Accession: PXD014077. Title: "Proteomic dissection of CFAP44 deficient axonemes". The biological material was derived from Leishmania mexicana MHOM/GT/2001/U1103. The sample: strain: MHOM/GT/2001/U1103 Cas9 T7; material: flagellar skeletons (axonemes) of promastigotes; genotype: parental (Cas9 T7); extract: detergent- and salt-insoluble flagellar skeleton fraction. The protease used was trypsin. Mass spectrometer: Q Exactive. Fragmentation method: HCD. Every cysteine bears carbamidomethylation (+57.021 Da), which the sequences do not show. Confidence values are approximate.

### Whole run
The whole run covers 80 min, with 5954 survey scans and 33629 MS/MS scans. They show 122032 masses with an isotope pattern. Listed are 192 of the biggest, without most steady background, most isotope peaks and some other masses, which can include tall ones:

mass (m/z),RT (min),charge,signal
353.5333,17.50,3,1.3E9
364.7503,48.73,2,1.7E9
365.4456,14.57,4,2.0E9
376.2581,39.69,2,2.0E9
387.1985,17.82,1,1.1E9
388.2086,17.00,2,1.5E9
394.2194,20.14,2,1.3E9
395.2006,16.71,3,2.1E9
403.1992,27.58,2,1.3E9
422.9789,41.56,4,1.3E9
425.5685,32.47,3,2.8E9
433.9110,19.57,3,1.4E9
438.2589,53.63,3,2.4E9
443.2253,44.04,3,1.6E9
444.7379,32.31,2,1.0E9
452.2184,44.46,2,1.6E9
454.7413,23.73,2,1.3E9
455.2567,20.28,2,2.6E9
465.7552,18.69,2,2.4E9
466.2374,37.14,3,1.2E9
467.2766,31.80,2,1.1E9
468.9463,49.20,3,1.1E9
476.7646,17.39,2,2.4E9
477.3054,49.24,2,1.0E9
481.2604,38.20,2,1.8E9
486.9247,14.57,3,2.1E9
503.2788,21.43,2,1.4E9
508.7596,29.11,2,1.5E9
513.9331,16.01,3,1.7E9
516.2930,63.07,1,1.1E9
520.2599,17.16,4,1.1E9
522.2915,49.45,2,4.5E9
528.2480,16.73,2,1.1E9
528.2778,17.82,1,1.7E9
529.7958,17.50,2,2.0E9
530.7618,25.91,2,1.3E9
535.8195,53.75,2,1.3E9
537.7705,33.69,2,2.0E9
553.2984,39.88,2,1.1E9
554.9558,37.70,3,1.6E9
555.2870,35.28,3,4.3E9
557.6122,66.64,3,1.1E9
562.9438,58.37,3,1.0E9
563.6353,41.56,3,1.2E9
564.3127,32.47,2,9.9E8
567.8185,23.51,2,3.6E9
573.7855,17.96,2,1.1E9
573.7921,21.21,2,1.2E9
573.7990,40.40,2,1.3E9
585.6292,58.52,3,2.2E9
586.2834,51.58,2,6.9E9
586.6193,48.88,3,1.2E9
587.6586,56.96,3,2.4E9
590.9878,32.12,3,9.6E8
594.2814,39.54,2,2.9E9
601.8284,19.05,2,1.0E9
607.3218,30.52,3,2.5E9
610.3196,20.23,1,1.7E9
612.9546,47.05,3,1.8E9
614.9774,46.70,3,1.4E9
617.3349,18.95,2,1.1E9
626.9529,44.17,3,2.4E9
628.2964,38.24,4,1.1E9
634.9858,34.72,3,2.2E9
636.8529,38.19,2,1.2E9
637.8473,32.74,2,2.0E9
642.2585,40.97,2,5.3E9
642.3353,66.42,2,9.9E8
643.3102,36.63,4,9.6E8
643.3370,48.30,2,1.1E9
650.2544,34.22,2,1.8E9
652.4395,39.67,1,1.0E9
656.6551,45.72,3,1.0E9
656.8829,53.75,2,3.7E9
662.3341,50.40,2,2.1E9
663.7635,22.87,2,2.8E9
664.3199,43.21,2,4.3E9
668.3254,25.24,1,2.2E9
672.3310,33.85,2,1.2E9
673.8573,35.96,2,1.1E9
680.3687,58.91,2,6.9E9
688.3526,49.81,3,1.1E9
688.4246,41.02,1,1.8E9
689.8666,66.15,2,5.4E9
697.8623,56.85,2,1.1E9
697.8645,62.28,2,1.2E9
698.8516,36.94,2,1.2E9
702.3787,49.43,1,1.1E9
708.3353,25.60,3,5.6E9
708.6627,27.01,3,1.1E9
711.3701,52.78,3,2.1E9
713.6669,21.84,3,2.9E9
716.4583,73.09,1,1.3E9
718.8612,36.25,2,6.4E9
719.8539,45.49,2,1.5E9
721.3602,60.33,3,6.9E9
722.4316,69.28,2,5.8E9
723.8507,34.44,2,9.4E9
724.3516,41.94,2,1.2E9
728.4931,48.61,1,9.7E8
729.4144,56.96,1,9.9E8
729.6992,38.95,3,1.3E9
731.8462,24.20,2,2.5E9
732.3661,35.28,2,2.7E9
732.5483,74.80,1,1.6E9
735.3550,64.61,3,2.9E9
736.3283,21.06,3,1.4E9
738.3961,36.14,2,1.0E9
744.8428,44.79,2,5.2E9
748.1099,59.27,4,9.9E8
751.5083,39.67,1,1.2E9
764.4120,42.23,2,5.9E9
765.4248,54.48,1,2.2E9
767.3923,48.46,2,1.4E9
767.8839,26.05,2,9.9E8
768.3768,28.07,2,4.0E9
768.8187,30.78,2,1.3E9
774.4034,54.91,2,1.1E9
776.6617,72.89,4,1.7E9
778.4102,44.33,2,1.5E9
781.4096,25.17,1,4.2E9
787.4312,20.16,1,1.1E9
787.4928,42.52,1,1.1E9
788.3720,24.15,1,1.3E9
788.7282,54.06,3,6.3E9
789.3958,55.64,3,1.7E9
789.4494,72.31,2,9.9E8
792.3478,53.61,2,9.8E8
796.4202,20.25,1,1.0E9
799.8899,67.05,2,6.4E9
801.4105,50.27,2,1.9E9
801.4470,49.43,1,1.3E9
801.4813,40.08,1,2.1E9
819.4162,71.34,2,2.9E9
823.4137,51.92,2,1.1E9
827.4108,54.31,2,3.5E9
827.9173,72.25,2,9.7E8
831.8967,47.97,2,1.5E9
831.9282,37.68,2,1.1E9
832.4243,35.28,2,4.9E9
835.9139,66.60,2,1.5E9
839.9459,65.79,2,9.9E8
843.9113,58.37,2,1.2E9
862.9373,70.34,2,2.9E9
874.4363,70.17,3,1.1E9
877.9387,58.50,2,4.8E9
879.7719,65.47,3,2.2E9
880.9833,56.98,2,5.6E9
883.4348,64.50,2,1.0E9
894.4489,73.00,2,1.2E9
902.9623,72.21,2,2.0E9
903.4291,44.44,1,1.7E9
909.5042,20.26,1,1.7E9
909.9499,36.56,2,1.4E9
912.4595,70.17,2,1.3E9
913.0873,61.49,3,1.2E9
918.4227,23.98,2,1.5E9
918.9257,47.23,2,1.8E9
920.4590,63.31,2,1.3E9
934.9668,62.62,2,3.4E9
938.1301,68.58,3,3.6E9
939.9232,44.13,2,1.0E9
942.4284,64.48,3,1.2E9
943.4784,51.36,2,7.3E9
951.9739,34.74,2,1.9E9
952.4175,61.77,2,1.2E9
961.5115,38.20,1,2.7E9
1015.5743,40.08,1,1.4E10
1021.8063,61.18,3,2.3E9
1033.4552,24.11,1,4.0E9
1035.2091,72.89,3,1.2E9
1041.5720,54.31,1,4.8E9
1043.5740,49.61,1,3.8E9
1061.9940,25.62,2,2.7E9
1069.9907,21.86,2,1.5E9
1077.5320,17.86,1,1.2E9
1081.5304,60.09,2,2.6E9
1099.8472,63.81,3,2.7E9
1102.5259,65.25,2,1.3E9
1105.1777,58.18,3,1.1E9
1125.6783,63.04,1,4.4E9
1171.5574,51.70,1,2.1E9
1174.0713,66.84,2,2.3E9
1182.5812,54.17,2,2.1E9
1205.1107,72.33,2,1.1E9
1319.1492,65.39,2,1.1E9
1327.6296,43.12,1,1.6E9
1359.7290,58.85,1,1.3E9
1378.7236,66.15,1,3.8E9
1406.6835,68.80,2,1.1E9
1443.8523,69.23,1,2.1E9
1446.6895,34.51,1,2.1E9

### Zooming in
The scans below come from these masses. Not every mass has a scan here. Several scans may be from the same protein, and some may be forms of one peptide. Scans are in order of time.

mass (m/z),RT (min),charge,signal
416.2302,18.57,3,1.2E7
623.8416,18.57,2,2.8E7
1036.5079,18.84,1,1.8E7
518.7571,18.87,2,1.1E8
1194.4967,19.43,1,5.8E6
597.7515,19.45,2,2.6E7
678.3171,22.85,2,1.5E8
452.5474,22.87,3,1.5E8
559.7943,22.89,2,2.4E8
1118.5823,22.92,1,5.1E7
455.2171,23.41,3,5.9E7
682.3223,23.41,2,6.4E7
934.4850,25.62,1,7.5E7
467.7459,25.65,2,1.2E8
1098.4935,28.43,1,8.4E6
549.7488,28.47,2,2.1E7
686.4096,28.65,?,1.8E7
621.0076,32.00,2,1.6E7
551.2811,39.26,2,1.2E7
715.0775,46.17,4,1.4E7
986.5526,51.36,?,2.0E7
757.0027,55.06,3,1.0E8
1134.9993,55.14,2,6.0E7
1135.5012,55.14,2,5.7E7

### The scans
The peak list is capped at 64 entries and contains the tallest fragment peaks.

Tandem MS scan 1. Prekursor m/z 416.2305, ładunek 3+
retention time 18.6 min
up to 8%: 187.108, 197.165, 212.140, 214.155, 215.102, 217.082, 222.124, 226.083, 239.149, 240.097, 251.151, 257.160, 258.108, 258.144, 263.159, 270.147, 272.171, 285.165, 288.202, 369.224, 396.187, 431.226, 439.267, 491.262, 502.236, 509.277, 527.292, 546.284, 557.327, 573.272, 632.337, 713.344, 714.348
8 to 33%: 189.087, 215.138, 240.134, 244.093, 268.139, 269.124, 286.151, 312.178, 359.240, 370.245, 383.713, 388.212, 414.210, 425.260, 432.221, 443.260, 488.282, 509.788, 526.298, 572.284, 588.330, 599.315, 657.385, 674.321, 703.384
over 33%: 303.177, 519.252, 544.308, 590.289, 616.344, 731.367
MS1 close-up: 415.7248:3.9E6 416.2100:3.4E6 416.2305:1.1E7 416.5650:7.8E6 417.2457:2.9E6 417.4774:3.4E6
Peak labels:
303.177  y(2) +QR
432.221  y(3) +E
519.252  y(4) +S
590.289  y(5) +A
257.160  b(2) +KQ
370.245  b(3) +I
544.308  b(5) +SS
285.165  y(2)-H2O
286.151  y(2)-NH3
414.210  y(3)-H2O
572.284  y(5)-H2O
239.149  b(2)-H2O
240.134  b(2)-NH3
439.267  b(4)-H2O
526.298  b(5)-H2O
189.087  internal SE-CO
217.082  internal SE
240.097  internal EQ-H2O
258.108  internal EQ
Leading candidate: KQISSLASEQR
P(correct): 99%

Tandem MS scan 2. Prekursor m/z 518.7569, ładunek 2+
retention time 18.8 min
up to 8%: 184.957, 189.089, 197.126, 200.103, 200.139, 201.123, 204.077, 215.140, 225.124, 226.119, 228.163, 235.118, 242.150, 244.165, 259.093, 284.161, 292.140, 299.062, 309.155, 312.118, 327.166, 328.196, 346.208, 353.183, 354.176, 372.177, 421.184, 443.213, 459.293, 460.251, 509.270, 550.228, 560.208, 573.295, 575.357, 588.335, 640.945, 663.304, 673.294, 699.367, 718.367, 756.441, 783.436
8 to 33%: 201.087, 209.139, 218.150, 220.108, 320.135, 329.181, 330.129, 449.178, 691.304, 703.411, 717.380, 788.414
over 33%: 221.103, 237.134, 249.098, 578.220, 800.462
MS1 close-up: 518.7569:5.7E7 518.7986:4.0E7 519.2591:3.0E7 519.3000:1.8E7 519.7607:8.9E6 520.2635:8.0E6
Peak labels:
218.150  y(2) +AK
346.208  y(3) +Q
459.293  y(4) +L
588.335  y(5) +E
717.380  y(6) +E
788.414  y(7) +A
249.098  b(2) +(pyro)-QH
320.135  b(3) +A
449.178  b(4) +E
578.220  b(5) +E
691.304  b(6) +L
200.139  y(2)-H2O
201.123  y(2)-NH3
328.196  y(3)-H2O
329.181  y(3)-NH3
699.367  y(6)-H2O
560.208  b(5)-H2O
673.294  b(6)-H2O
221.103  a(2)
292.140  a(3)
421.184  a(4)
550.228  a(5)
200.103  internal QA
201.087  internal AE
242.150  internal LQ
259.093  internal EE
312.118  internal AEE-H2O
330.129  internal AEE
372.177  internal EEL
443.213  internal AEEL
Leading candidate: (pyro)-QHAEELQAK
P(correct): 99%

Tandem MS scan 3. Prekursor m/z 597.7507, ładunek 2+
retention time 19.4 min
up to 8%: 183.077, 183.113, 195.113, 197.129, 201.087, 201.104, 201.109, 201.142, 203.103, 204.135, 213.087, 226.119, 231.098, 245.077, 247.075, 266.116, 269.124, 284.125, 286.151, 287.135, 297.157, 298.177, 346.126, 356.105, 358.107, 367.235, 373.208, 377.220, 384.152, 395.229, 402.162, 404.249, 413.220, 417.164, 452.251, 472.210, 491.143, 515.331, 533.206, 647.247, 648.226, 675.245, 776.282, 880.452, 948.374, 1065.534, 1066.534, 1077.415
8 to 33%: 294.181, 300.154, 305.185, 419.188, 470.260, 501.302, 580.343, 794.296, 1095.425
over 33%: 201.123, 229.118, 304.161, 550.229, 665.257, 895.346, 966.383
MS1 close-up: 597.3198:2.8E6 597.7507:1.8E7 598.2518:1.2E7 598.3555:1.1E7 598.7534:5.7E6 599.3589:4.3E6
Peak labels:
304.161  y(2) +ER
419.188  y(3) +D
550.229  y(4) +M
665.257  y(5) +D
794.296  y(6) +E
895.346  y(7) +T
966.383  y(8) +A
1095.425  y(9) +E
229.118  b(2) +VE
300.154  b(3) +A
286.151  y(2)-H2O
287.135  y(2)-NH3
402.162  y(3)-NH3
533.206  y(4)-NH3
647.247  y(5)-H2O
648.226  y(5)-NH3
776.282  y(6)-H2O
948.374  y(8)-H2O
1077.415  y(9)-H2O
201.123  a(2)
183.077  internal EA-H2O
201.087  internal EA
203.103  internal TE-CO
213.087  internal TE-H2O
231.098  internal TE
245.077  internal ED
247.075  internal DM
346.126  internal TED
417.164  internal ATED
491.143  internal EDMD
Leading candidate: VEATEDMDER
P(correct): 99%

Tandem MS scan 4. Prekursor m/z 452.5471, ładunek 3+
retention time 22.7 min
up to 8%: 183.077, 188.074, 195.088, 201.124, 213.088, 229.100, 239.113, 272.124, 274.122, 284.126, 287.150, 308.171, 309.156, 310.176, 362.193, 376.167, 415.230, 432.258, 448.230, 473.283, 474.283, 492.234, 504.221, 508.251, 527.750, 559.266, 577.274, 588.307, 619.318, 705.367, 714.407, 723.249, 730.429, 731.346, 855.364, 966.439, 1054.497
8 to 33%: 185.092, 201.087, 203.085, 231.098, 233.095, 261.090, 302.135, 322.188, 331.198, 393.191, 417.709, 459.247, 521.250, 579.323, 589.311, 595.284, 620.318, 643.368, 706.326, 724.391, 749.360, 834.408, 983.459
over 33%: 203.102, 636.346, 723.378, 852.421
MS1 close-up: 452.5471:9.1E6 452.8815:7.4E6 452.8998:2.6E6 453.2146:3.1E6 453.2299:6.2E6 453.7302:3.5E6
Peak labels:
432.258  y(3) +REK
579.323  y(4) +F
636.346  y(5) +G
723.378  y(6) +S
362.193  y(6)++
852.421  y(7) +E
983.459  y(8) +M
492.234  y(8)++
1054.497  y(9) +A
527.750  y(9)++
231.098  b(2) +TE
302.135  b(3) +A
415.230  y(3)-NH3
619.318  y(5)-NH3
705.367  y(6)-H2O
834.408  y(7)-H2O
417.709  y(7)-H2O++
966.439  y(8)-NH3
213.088  b(2)-H2O
284.126  b(3)-H2O
203.102  a(2)
183.077  internal EA-H2O
201.087  internal EA
203.085  internal AM
233.095  internal ME-CO
261.090  internal ME
272.124  internal EAA
274.122  internal AAM
448.230  internal SGFR
Leading candidate: TEAAMESGFREK
P(correct): 99%
Looks chimeric with: GVEVQSMR [z=2] - y(3) 393.191, y(4) 521.250, y(5) 620.318, y(6) 749.360

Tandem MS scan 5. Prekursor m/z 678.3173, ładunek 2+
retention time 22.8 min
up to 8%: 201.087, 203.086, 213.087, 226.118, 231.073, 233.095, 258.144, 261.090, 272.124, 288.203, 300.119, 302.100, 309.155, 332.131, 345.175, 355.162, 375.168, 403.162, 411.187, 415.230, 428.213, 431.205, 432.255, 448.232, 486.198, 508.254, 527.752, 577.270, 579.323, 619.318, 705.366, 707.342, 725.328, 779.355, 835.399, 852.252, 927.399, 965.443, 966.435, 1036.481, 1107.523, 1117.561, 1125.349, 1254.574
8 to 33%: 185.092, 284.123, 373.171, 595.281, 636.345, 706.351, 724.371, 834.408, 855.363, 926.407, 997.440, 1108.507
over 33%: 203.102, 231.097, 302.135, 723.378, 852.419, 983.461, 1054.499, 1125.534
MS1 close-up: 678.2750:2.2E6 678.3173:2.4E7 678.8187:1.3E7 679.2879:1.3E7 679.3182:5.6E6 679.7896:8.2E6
The same neutral mass as scan 4, in a different charge state and at about the same time. Shared peaks include that scan's y(3), y(4), y(5), y(6), y(7), y(8), y(9) and y(9)++.
Peak labels:
432.255  y(3) +REK
579.323  y(4) +F
636.345  y(5) +G
723.378  y(6) +S
852.419  y(7) +E
983.461  y(8) +M
1054.499  y(9) +A
527.752  y(9)++
1125.534  y(10) +A
1254.574  y(11) +E
231.097  b(2) +TE
302.135  b(3) +A
373.171  b(4) +A
258.144  y(2)-H2O
415.230  y(3)-NH3
619.318  y(5)-NH3
705.366  y(6)-H2O
706.351  y(6)-NH3
834.408  y(7)-H2O
835.399  y(7)-NH3
965.443  y(8)-H2O
966.435  y(8)-NH3
1036.481  y(9)-H2O
1107.523  y(10)-H2O
1108.507  y(10)-NH3
213.087  b(2)-H2O
284.123  b(3)-H2O
355.162  b(4)-H2O
486.198  b(5)-H2O
203.102  a(2)
345.175  a(4)
201.087  internal EA
203.086  internal AM
233.095  internal ME-CO
261.090  internal ME
272.124  internal EAA
403.162  internal EAAM
448.232  internal SGFR
Leading candidate: TEAAMESGFREK
P(correct): 99%

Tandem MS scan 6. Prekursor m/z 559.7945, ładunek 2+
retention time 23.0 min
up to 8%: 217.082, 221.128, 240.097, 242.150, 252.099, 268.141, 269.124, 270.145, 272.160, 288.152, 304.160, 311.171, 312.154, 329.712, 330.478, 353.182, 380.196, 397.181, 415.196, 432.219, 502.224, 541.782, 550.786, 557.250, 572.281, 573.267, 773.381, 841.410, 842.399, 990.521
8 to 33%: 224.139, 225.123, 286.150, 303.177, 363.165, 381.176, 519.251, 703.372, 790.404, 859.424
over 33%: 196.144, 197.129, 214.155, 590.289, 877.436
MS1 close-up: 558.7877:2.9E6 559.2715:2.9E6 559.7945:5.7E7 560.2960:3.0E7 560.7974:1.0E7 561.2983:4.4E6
Compared with scan 1, this peptide measures about 128.10 Da lighter. The peaks in common include scan 1's y(2), y(3), y(4) and y(5). Moved by the same mass: that scan's b(3) to 242.150 (b(2) here).
Peak labels:
303.177  y(2) +QR
432.219  y(3) +E
519.251  y(4) +S
590.289  y(5) +A
703.372  y(6) +L
790.404  y(7) +S
877.436  y(8) +S
990.521  y(9) +I
242.150  b(2) +QI
286.150  y(2)-NH3
415.196  y(3)-NH3
502.224  y(4)-NH3
572.281  y(5)-H2O
573.267  y(5)-NH3
773.381  y(7)-NH3
859.424  y(8)-H2O
224.139  b(2)-H2O
225.123  b(2)-NH3
311.171  b(3)-H2O
312.154  b(3)-NH3
214.155  a(2)
550.786  p-H2O++
217.082  internal SE
272.160  internal SLA
Leading candidate: QISSLASEQR
P(correct): 99%

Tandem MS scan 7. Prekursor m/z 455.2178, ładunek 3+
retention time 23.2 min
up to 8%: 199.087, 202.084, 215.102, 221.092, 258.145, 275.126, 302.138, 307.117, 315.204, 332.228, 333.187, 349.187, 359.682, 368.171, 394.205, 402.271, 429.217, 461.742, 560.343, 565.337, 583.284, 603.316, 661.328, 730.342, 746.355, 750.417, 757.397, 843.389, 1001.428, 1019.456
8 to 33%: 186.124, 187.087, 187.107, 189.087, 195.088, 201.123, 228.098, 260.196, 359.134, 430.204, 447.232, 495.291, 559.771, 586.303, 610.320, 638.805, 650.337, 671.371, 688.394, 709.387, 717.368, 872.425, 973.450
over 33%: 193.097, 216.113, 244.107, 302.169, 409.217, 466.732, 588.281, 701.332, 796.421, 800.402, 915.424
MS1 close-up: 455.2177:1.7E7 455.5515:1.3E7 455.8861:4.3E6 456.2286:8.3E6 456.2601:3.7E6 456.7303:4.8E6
Peak labels:
333.187  y(3) +SAR
447.232  y(4) +N
302.169  y(5)++ +R
359.682  y(6)++ +D
409.217  y(7)++ +V
466.732  y(8)++ +D
559.771  y(9)++ +W
588.281  y(10)++ +G
638.805  y(11)++ +T
189.087  b(2) +ST
429.217  y(4)-H2O
430.204  y(4)-NH3
586.303  y(5)-NH3
701.332  y(6)-NH3
800.402  y(7)-NH3
915.424  y(8)-NH3
228.098  b(3)-H2O
187.107  internal DV-CO
202.084  internal NS
215.102  internal DV
216.113  internal GW-CO
244.107  internal GW
359.134  internal GWD
Leading candidate: STGWDVDRNSAR
P(correct): 99%

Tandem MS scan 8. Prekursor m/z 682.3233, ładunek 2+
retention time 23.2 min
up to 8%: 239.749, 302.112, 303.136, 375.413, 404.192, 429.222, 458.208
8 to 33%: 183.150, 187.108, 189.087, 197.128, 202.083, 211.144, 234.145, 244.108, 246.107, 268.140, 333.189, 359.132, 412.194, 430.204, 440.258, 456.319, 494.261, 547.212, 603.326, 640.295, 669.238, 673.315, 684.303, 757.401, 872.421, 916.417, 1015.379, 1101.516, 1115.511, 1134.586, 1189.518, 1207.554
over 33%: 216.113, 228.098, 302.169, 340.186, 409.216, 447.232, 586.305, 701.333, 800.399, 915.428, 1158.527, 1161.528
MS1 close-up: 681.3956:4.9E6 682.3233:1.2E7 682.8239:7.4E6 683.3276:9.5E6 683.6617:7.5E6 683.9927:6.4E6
The same neutral mass as scan 7, at another charge and at about the same time. Shared peaks include scan 7's b(2), y(3), y(4) and y(7)++.
Peak labels:
333.189  y(3) +SAR
447.232  y(4) +N
603.326  y(5) +R
409.216  y(7)++ +VD
189.087  b(2) +ST
246.107  b(3) +G
547.212  b(5) +WD
1189.518  b(11)
429.222  y(4)-H2O
430.204  y(4)-NH3
586.305  y(5)-NH3
701.333  y(6)-NH3
800.399  y(7)-NH3
915.428  y(8)-NH3
1101.516  y(9)-NH3
1158.527  y(10)-NH3
228.098  b(3)-H2O
1161.528  a(11)
673.315  p-H2O++
202.083  internal NS
216.113  internal GW-CO
244.108  internal GW
302.112  internal WD
359.132  internal GWD
Leading candidate: STGWDVDRNSAR
P(correct): 99%

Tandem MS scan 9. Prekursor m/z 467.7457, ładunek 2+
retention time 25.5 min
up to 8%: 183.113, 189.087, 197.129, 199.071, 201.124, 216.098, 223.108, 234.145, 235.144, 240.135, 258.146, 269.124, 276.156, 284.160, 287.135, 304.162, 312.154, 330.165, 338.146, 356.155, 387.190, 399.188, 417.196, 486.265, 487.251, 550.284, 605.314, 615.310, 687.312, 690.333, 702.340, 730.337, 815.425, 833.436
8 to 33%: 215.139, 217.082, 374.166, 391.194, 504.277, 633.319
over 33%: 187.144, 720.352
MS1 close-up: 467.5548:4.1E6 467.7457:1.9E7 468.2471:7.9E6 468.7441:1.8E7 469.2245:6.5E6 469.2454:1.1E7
Peak labels:
304.162  y(2) +ER
391.194  y(3) +S
504.277  y(4) +L
633.319  y(5) +E
720.352  y(6) +S
833.436  y(7) +L
215.139  b(2) +TL
287.135  y(2)-NH3
374.166  y(3)-NH3
486.265  y(4)-H2O
487.251  y(4)-NH3
615.310  y(5)-H2O
702.340  y(6)-H2O
815.425  y(7)-H2O
197.129  b(2)-H2O
284.160  b(3)-H2O
187.144  a(2)
183.113  internal LS-H2O
189.087  internal SE-CO
199.071  internal SE-H2O
201.124  internal LS
217.082  internal SE
312.154  internal LSE-H2O
330.165  internal LSE
417.196  internal SELS
Leading candidate: TLSELSER
P(correct): 99%

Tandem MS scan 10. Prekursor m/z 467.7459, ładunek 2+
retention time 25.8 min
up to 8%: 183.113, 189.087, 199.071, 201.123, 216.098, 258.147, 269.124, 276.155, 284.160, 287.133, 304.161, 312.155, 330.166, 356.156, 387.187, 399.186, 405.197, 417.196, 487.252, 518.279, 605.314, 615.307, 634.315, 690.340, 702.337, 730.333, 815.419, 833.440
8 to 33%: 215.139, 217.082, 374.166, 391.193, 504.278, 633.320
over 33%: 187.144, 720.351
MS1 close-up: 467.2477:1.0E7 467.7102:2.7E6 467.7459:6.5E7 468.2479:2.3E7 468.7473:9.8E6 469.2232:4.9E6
Same precursor as scan 9 and at about the same time. Recurring here: scan 9's b(2), y(2), y(3), y(4), y(5), y(6) and y(7).
Peak labels:
304.161  y(2) +ER
391.193  y(3) +S
504.278  y(4) +L
633.320  y(5) +E
720.351  y(6) +S
833.440  y(7) +L
215.139  b(2) +TL
287.133  y(2)-NH3
374.166  y(3)-NH3
487.252  y(4)-NH3
615.307  y(5)-H2O
702.337  y(6)-H2O
815.419  y(7)-H2O
284.160  b(3)-H2O
187.144  a(2)
183.113  internal LS-H2O
189.087  internal SE-CO
199.071  internal SE-H2O
201.123  internal LS
217.082  internal SE
312.155  internal LSE-H2O
330.166  internal LSE
417.196  internal SELS
Leading candidate: TLSELSER
P(correct): 99%

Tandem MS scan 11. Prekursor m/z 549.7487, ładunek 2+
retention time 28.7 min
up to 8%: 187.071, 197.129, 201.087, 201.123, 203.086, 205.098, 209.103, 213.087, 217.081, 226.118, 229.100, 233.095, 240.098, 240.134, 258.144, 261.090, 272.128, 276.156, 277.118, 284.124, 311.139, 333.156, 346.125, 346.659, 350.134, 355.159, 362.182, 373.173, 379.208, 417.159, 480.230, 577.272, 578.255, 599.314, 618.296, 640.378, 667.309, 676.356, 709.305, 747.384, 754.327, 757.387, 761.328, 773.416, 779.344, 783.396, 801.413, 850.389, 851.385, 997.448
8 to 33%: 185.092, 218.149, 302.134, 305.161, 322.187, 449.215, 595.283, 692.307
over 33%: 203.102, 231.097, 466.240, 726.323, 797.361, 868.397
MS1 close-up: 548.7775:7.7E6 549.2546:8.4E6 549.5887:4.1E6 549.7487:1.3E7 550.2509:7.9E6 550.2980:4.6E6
Relative to scan 4, the neutral mass is about 257.14 Da lighter. The peaks in common include scan 4's b(2) and b(3). Shifted by that mass: scan 4's y(4) to 322.187 (y(2) here), y(5) to 379.208 (y(3) here), y(6) to 466.240 (y(4) here), y(7) to 595.283 (y(5) here), y(8) to 726.323 (y(6) here).
Peak labels:
322.187  y(2) +FR
379.208  y(3) +G
466.240  y(4) +S
595.283  y(5) +E
726.323  y(6) +M
797.361  y(7) +A
868.397  y(8) +A
997.448  y(9) +E
231.097  b(2) +TE
302.134  b(3) +A
373.173  b(4) +A
305.161  y(2)-NH3
362.182  y(3)-NH3
449.215  y(4)-NH3
577.272  y(5)-H2O
578.255  y(5)-NH3
779.344  y(7)-H2O
850.389  y(8)-H2O
213.087  b(2)-H2O
284.124  b(3)-H2O
355.159  b(4)-H2O
203.102  a(2)
201.087  internal EA
203.086  internal AM
205.098  internal GF
217.081  internal ES
233.095  internal ME-CO
261.090  internal ME
Leading candidate: TEAAMESGFR
P(correct): 99%

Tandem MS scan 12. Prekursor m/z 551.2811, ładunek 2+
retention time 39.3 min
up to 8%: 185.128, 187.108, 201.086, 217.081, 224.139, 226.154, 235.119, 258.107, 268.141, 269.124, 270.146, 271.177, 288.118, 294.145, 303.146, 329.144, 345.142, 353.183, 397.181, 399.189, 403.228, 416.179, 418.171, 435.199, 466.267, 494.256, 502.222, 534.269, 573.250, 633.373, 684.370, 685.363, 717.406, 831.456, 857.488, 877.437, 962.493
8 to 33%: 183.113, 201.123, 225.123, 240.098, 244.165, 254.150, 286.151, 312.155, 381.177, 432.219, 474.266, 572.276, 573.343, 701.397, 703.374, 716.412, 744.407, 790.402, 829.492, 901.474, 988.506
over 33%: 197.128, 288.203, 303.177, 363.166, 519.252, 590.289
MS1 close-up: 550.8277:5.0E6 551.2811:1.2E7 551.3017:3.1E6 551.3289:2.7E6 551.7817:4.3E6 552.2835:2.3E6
Compared with scan 6, the neutral mass is about 17.03 Da lighter. Shared peaks include scan 6's y(2), y(3), y(4), y(5), y(6), y(7) and y(8). Shifted by that mass: scan 6's b(2) to 225.123.
Peak labels:
303.177  y(2) +QR
432.219  y(3) +E
519.252  y(4) +S
590.289  y(5) +A
703.374  y(6) +L
790.402  y(7) +S
877.437  y(8) +S
225.123  b(2) +(pyro)-QI
312.155  b(3) +S
399.189  b(4) +S
286.151  y(2)-NH3
502.222  y(4)-NH3
572.276  y(5)-H2O
685.363  y(6)-H2O
294.145  b(3)-H2O
381.177  b(4)-H2O
494.256  b(5)-H2O
197.128  a(2)
183.113  internal IS-H2O
185.128  internal LA
201.123  internal IS
217.081  internal SE
240.098  internal EQ-H2O
258.107  internal EQ
288.118  internal ASE
345.142  internal SEQ
416.179  internal ASEQ
Leading candidate: (pyro)-QISSLASEQR
P(correct): 99%
Looks chimeric with: YRDVPLLPK [z=2] - y(2) 244.165, b(3) 435.199, b(4) 534.269, b(6) 744.407, b(7) 857.488

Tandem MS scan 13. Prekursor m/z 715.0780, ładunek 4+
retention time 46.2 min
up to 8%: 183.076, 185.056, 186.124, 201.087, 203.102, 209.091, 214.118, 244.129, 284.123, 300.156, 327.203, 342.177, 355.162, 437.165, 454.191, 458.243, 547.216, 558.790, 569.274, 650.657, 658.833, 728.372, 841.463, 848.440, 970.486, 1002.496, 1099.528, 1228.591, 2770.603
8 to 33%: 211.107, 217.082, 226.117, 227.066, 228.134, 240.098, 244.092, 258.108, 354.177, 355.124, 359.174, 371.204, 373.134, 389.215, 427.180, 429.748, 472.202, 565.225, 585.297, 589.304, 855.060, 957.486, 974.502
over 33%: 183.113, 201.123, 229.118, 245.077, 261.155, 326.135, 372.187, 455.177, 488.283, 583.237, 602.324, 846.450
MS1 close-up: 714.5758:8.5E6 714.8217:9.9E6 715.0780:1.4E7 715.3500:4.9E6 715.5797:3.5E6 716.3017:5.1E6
Peak labels:
589.304  y(5)
429.748  y(7)++ +LR
558.790  y(9)++ +EE
658.833  y(11)++ +AE
229.118  b(2) +VE
300.156  b(3) +A
841.463  y(7)-NH3
1228.591  y(10)-NH3
211.107  b(2)-H2O
201.123  a(2)
Leading candidate: VEATEDM(ox)DERFAEAEEELRQANTR isolated at M+2
P(correct): 90%

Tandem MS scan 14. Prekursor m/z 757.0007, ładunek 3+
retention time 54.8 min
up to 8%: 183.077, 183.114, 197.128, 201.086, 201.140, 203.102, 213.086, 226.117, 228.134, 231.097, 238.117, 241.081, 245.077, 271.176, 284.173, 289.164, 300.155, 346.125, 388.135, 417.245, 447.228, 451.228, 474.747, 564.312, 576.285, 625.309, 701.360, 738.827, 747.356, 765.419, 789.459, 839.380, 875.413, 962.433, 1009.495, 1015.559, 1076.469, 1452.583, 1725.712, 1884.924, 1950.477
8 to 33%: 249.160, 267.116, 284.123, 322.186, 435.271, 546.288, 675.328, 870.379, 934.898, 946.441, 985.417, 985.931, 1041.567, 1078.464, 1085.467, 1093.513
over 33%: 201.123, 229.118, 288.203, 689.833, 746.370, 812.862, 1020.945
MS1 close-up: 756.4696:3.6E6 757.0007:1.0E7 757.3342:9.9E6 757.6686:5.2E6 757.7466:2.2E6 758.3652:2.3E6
Peak labels:
288.203  y(2) +LR
417.245  y(3) +E
546.288  y(4) +E
675.328  y(5) +E
746.370  y(6) +A
875.413  y(7) +E
946.441  y(8) +A
1093.513  y(9) +F
625.309  y(10)++ +R
689.833  y(11)++ +E
747.356  y(12)++ +D
812.862  y(13)++ +M
870.379  y(14)++ +D
934.898  y(15)++ +E
985.417  y(16)++ +T
1020.945  y(17)++ +A
1085.467  y(18)++ +E
229.118  b(2) +VE
300.155  b(3) +A
271.176  y(2)-NH3
738.827  y(12)-NH3++
201.123  a(2)
183.077  internal EA-H2O
201.086  internal EA
203.102  internal TE-CO
213.086  internal TE-H2O
231.097  internal TE
245.077  internal ED
346.125  internal TED
388.135  internal EEE
Leading candidate: VEATEDMDERFAEAEEELR
P(correct): 99%

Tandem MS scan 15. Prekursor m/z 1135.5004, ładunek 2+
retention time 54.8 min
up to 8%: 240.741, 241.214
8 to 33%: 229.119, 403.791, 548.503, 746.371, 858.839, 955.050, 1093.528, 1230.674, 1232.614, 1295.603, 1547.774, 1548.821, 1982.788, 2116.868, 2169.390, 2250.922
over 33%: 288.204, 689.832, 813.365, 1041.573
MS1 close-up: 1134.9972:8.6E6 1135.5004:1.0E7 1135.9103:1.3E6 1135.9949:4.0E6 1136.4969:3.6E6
Peak labels:
288.204  y(2) +LR
746.371  y(6)
1093.528  y(9) +FAE
689.832  y(11)++ +ER
229.119  b(2) +VE
Leading candidate: VEATEDMDERFAEAEEELR isolated at M+1
P(correct): 90%

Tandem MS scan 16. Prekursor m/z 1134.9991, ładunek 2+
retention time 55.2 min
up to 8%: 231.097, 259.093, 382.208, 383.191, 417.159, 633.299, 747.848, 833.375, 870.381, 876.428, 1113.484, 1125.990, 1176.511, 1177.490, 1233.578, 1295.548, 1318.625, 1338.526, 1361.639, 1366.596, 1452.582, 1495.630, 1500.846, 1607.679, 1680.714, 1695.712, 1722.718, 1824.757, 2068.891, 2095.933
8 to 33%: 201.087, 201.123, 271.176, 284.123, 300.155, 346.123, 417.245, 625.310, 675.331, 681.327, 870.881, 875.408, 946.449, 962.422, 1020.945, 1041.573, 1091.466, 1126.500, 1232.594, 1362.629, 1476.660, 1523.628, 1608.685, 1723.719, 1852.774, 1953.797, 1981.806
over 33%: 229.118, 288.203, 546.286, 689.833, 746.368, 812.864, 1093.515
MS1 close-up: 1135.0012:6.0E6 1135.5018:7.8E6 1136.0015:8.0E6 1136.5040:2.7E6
Same neutral mass as scan 14, in a different charge state and at about the same time. Shared peaks include that scan's y(7), y(8), y(9), y(10)++, y(11)++, y(13)++, y(14)++ and y(17)++.
Peak labels:
288.203  y(2) +LR
417.245  y(3) +E
546.286  y(4) +E
675.331  y(5) +E
746.368  y(6) +A
875.408  y(7) +E
946.449  y(8) +A
1093.515  y(9) +F
625.310  y(10)++ +R
689.833  y(11)++ +E
812.864  y(13)++ +MD
870.381  y(14)++ +D
1020.945  y(17)++ +ATE
229.118  b(2) +VE
300.155  b(3) +A
1523.628  b(13)
1723.719  b(15) +AE
1981.806  b(17) +EE
271.176  y(2)-NH3
1232.594  y(10)-NH3
1361.639  y(11)-NH3
681.327  y(11)-NH3++
1476.660  y(12)-NH3
1722.718  y(14)-NH3
383.191  b(4)-H2O
201.123  a(2)
1495.630  a(13)
1695.712  a(15)
1953.797  a(17)
1125.990  p-H2O++
201.087  internal EA
231.097  internal TE
259.093  internal EE
346.123  internal TED
417.159  internal ATED
870.881  y(14)++ isotope
1126.500  p-H2O++ isotope
Leading candidate: VEATEDMDERFAEAEEELR
P(correct): 99%

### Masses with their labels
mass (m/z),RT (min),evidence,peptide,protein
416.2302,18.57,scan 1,KQISSLASEQR,Uncharacterized protein (E9AW08)
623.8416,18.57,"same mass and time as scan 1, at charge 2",KQISSLASEQR,Uncharacterized protein (E9AW08)
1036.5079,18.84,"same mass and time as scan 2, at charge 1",(pyro)-QHAEELQAK,Uncharacterized protein (E9AW08)
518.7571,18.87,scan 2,(pyro)-QHAEELQAK,Uncharacterized protein (E9AW08)
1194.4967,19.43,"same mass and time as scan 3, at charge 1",VEATEDMDER,Uncharacterized protein (E9AW08)
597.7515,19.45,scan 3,VEATEDMDER,Uncharacterized protein (E9AW08)
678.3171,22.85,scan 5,TEAAMESGFREK,Uncharacterized protein (E9AW08)
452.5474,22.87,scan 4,TEAAMESGFREK,Uncharacterized protein (E9AW08)
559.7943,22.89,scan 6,QISSLASEQR,Uncharacterized protein (E9AW08)
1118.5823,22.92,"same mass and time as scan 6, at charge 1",QISSLASEQR,Uncharacterized protein (E9AW08)
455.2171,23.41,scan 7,STGWDVDRNSAR,Uncharacterized protein (E9AW08)
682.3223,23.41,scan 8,STGWDVDRNSAR,Uncharacterized protein (E9AW08)
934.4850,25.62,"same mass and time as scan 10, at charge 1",TLSELSER,Uncharacterized protein (E9AW08)
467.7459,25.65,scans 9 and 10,TLSELSER,Uncharacterized protein (E9AW08)
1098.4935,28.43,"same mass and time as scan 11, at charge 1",TEAAMESGFR,Uncharacterized protein (E9AW08)
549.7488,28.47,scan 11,TEAAMESGFR,Uncharacterized protein (E9AW08)
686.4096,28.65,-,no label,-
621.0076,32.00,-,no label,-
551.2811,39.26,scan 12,(pyro)-QISSLASEQR,Uncharacterized protein (E9AW08)
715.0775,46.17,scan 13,VEATEDM(ox)DERFAEAEEELRQANTR isolated at M+2,Uncharacterized protein (E9AW08)
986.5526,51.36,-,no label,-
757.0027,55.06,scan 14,VEATEDMDERFAEAEEELR,Uncharacterized protein (E9AW08)
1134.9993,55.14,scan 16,VEATEDMDERFAEAEEELR,Uncharacterized protein (E9AW08)
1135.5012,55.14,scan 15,VEATEDMDERFAEAEEELR isolated at M+1,Uncharacterized protein (E9AW08)

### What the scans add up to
- Scans 1, 2, 3, 4, 5, 6, 7, 8, 9, 10, 11, 12, 13, 14, 15 and 16: 10 peptides of Uncharacterized protein (LMXM_23_0080, E9AW08). These scans cover residues 135-158, 160-178 and 181-213 of its 419 residues.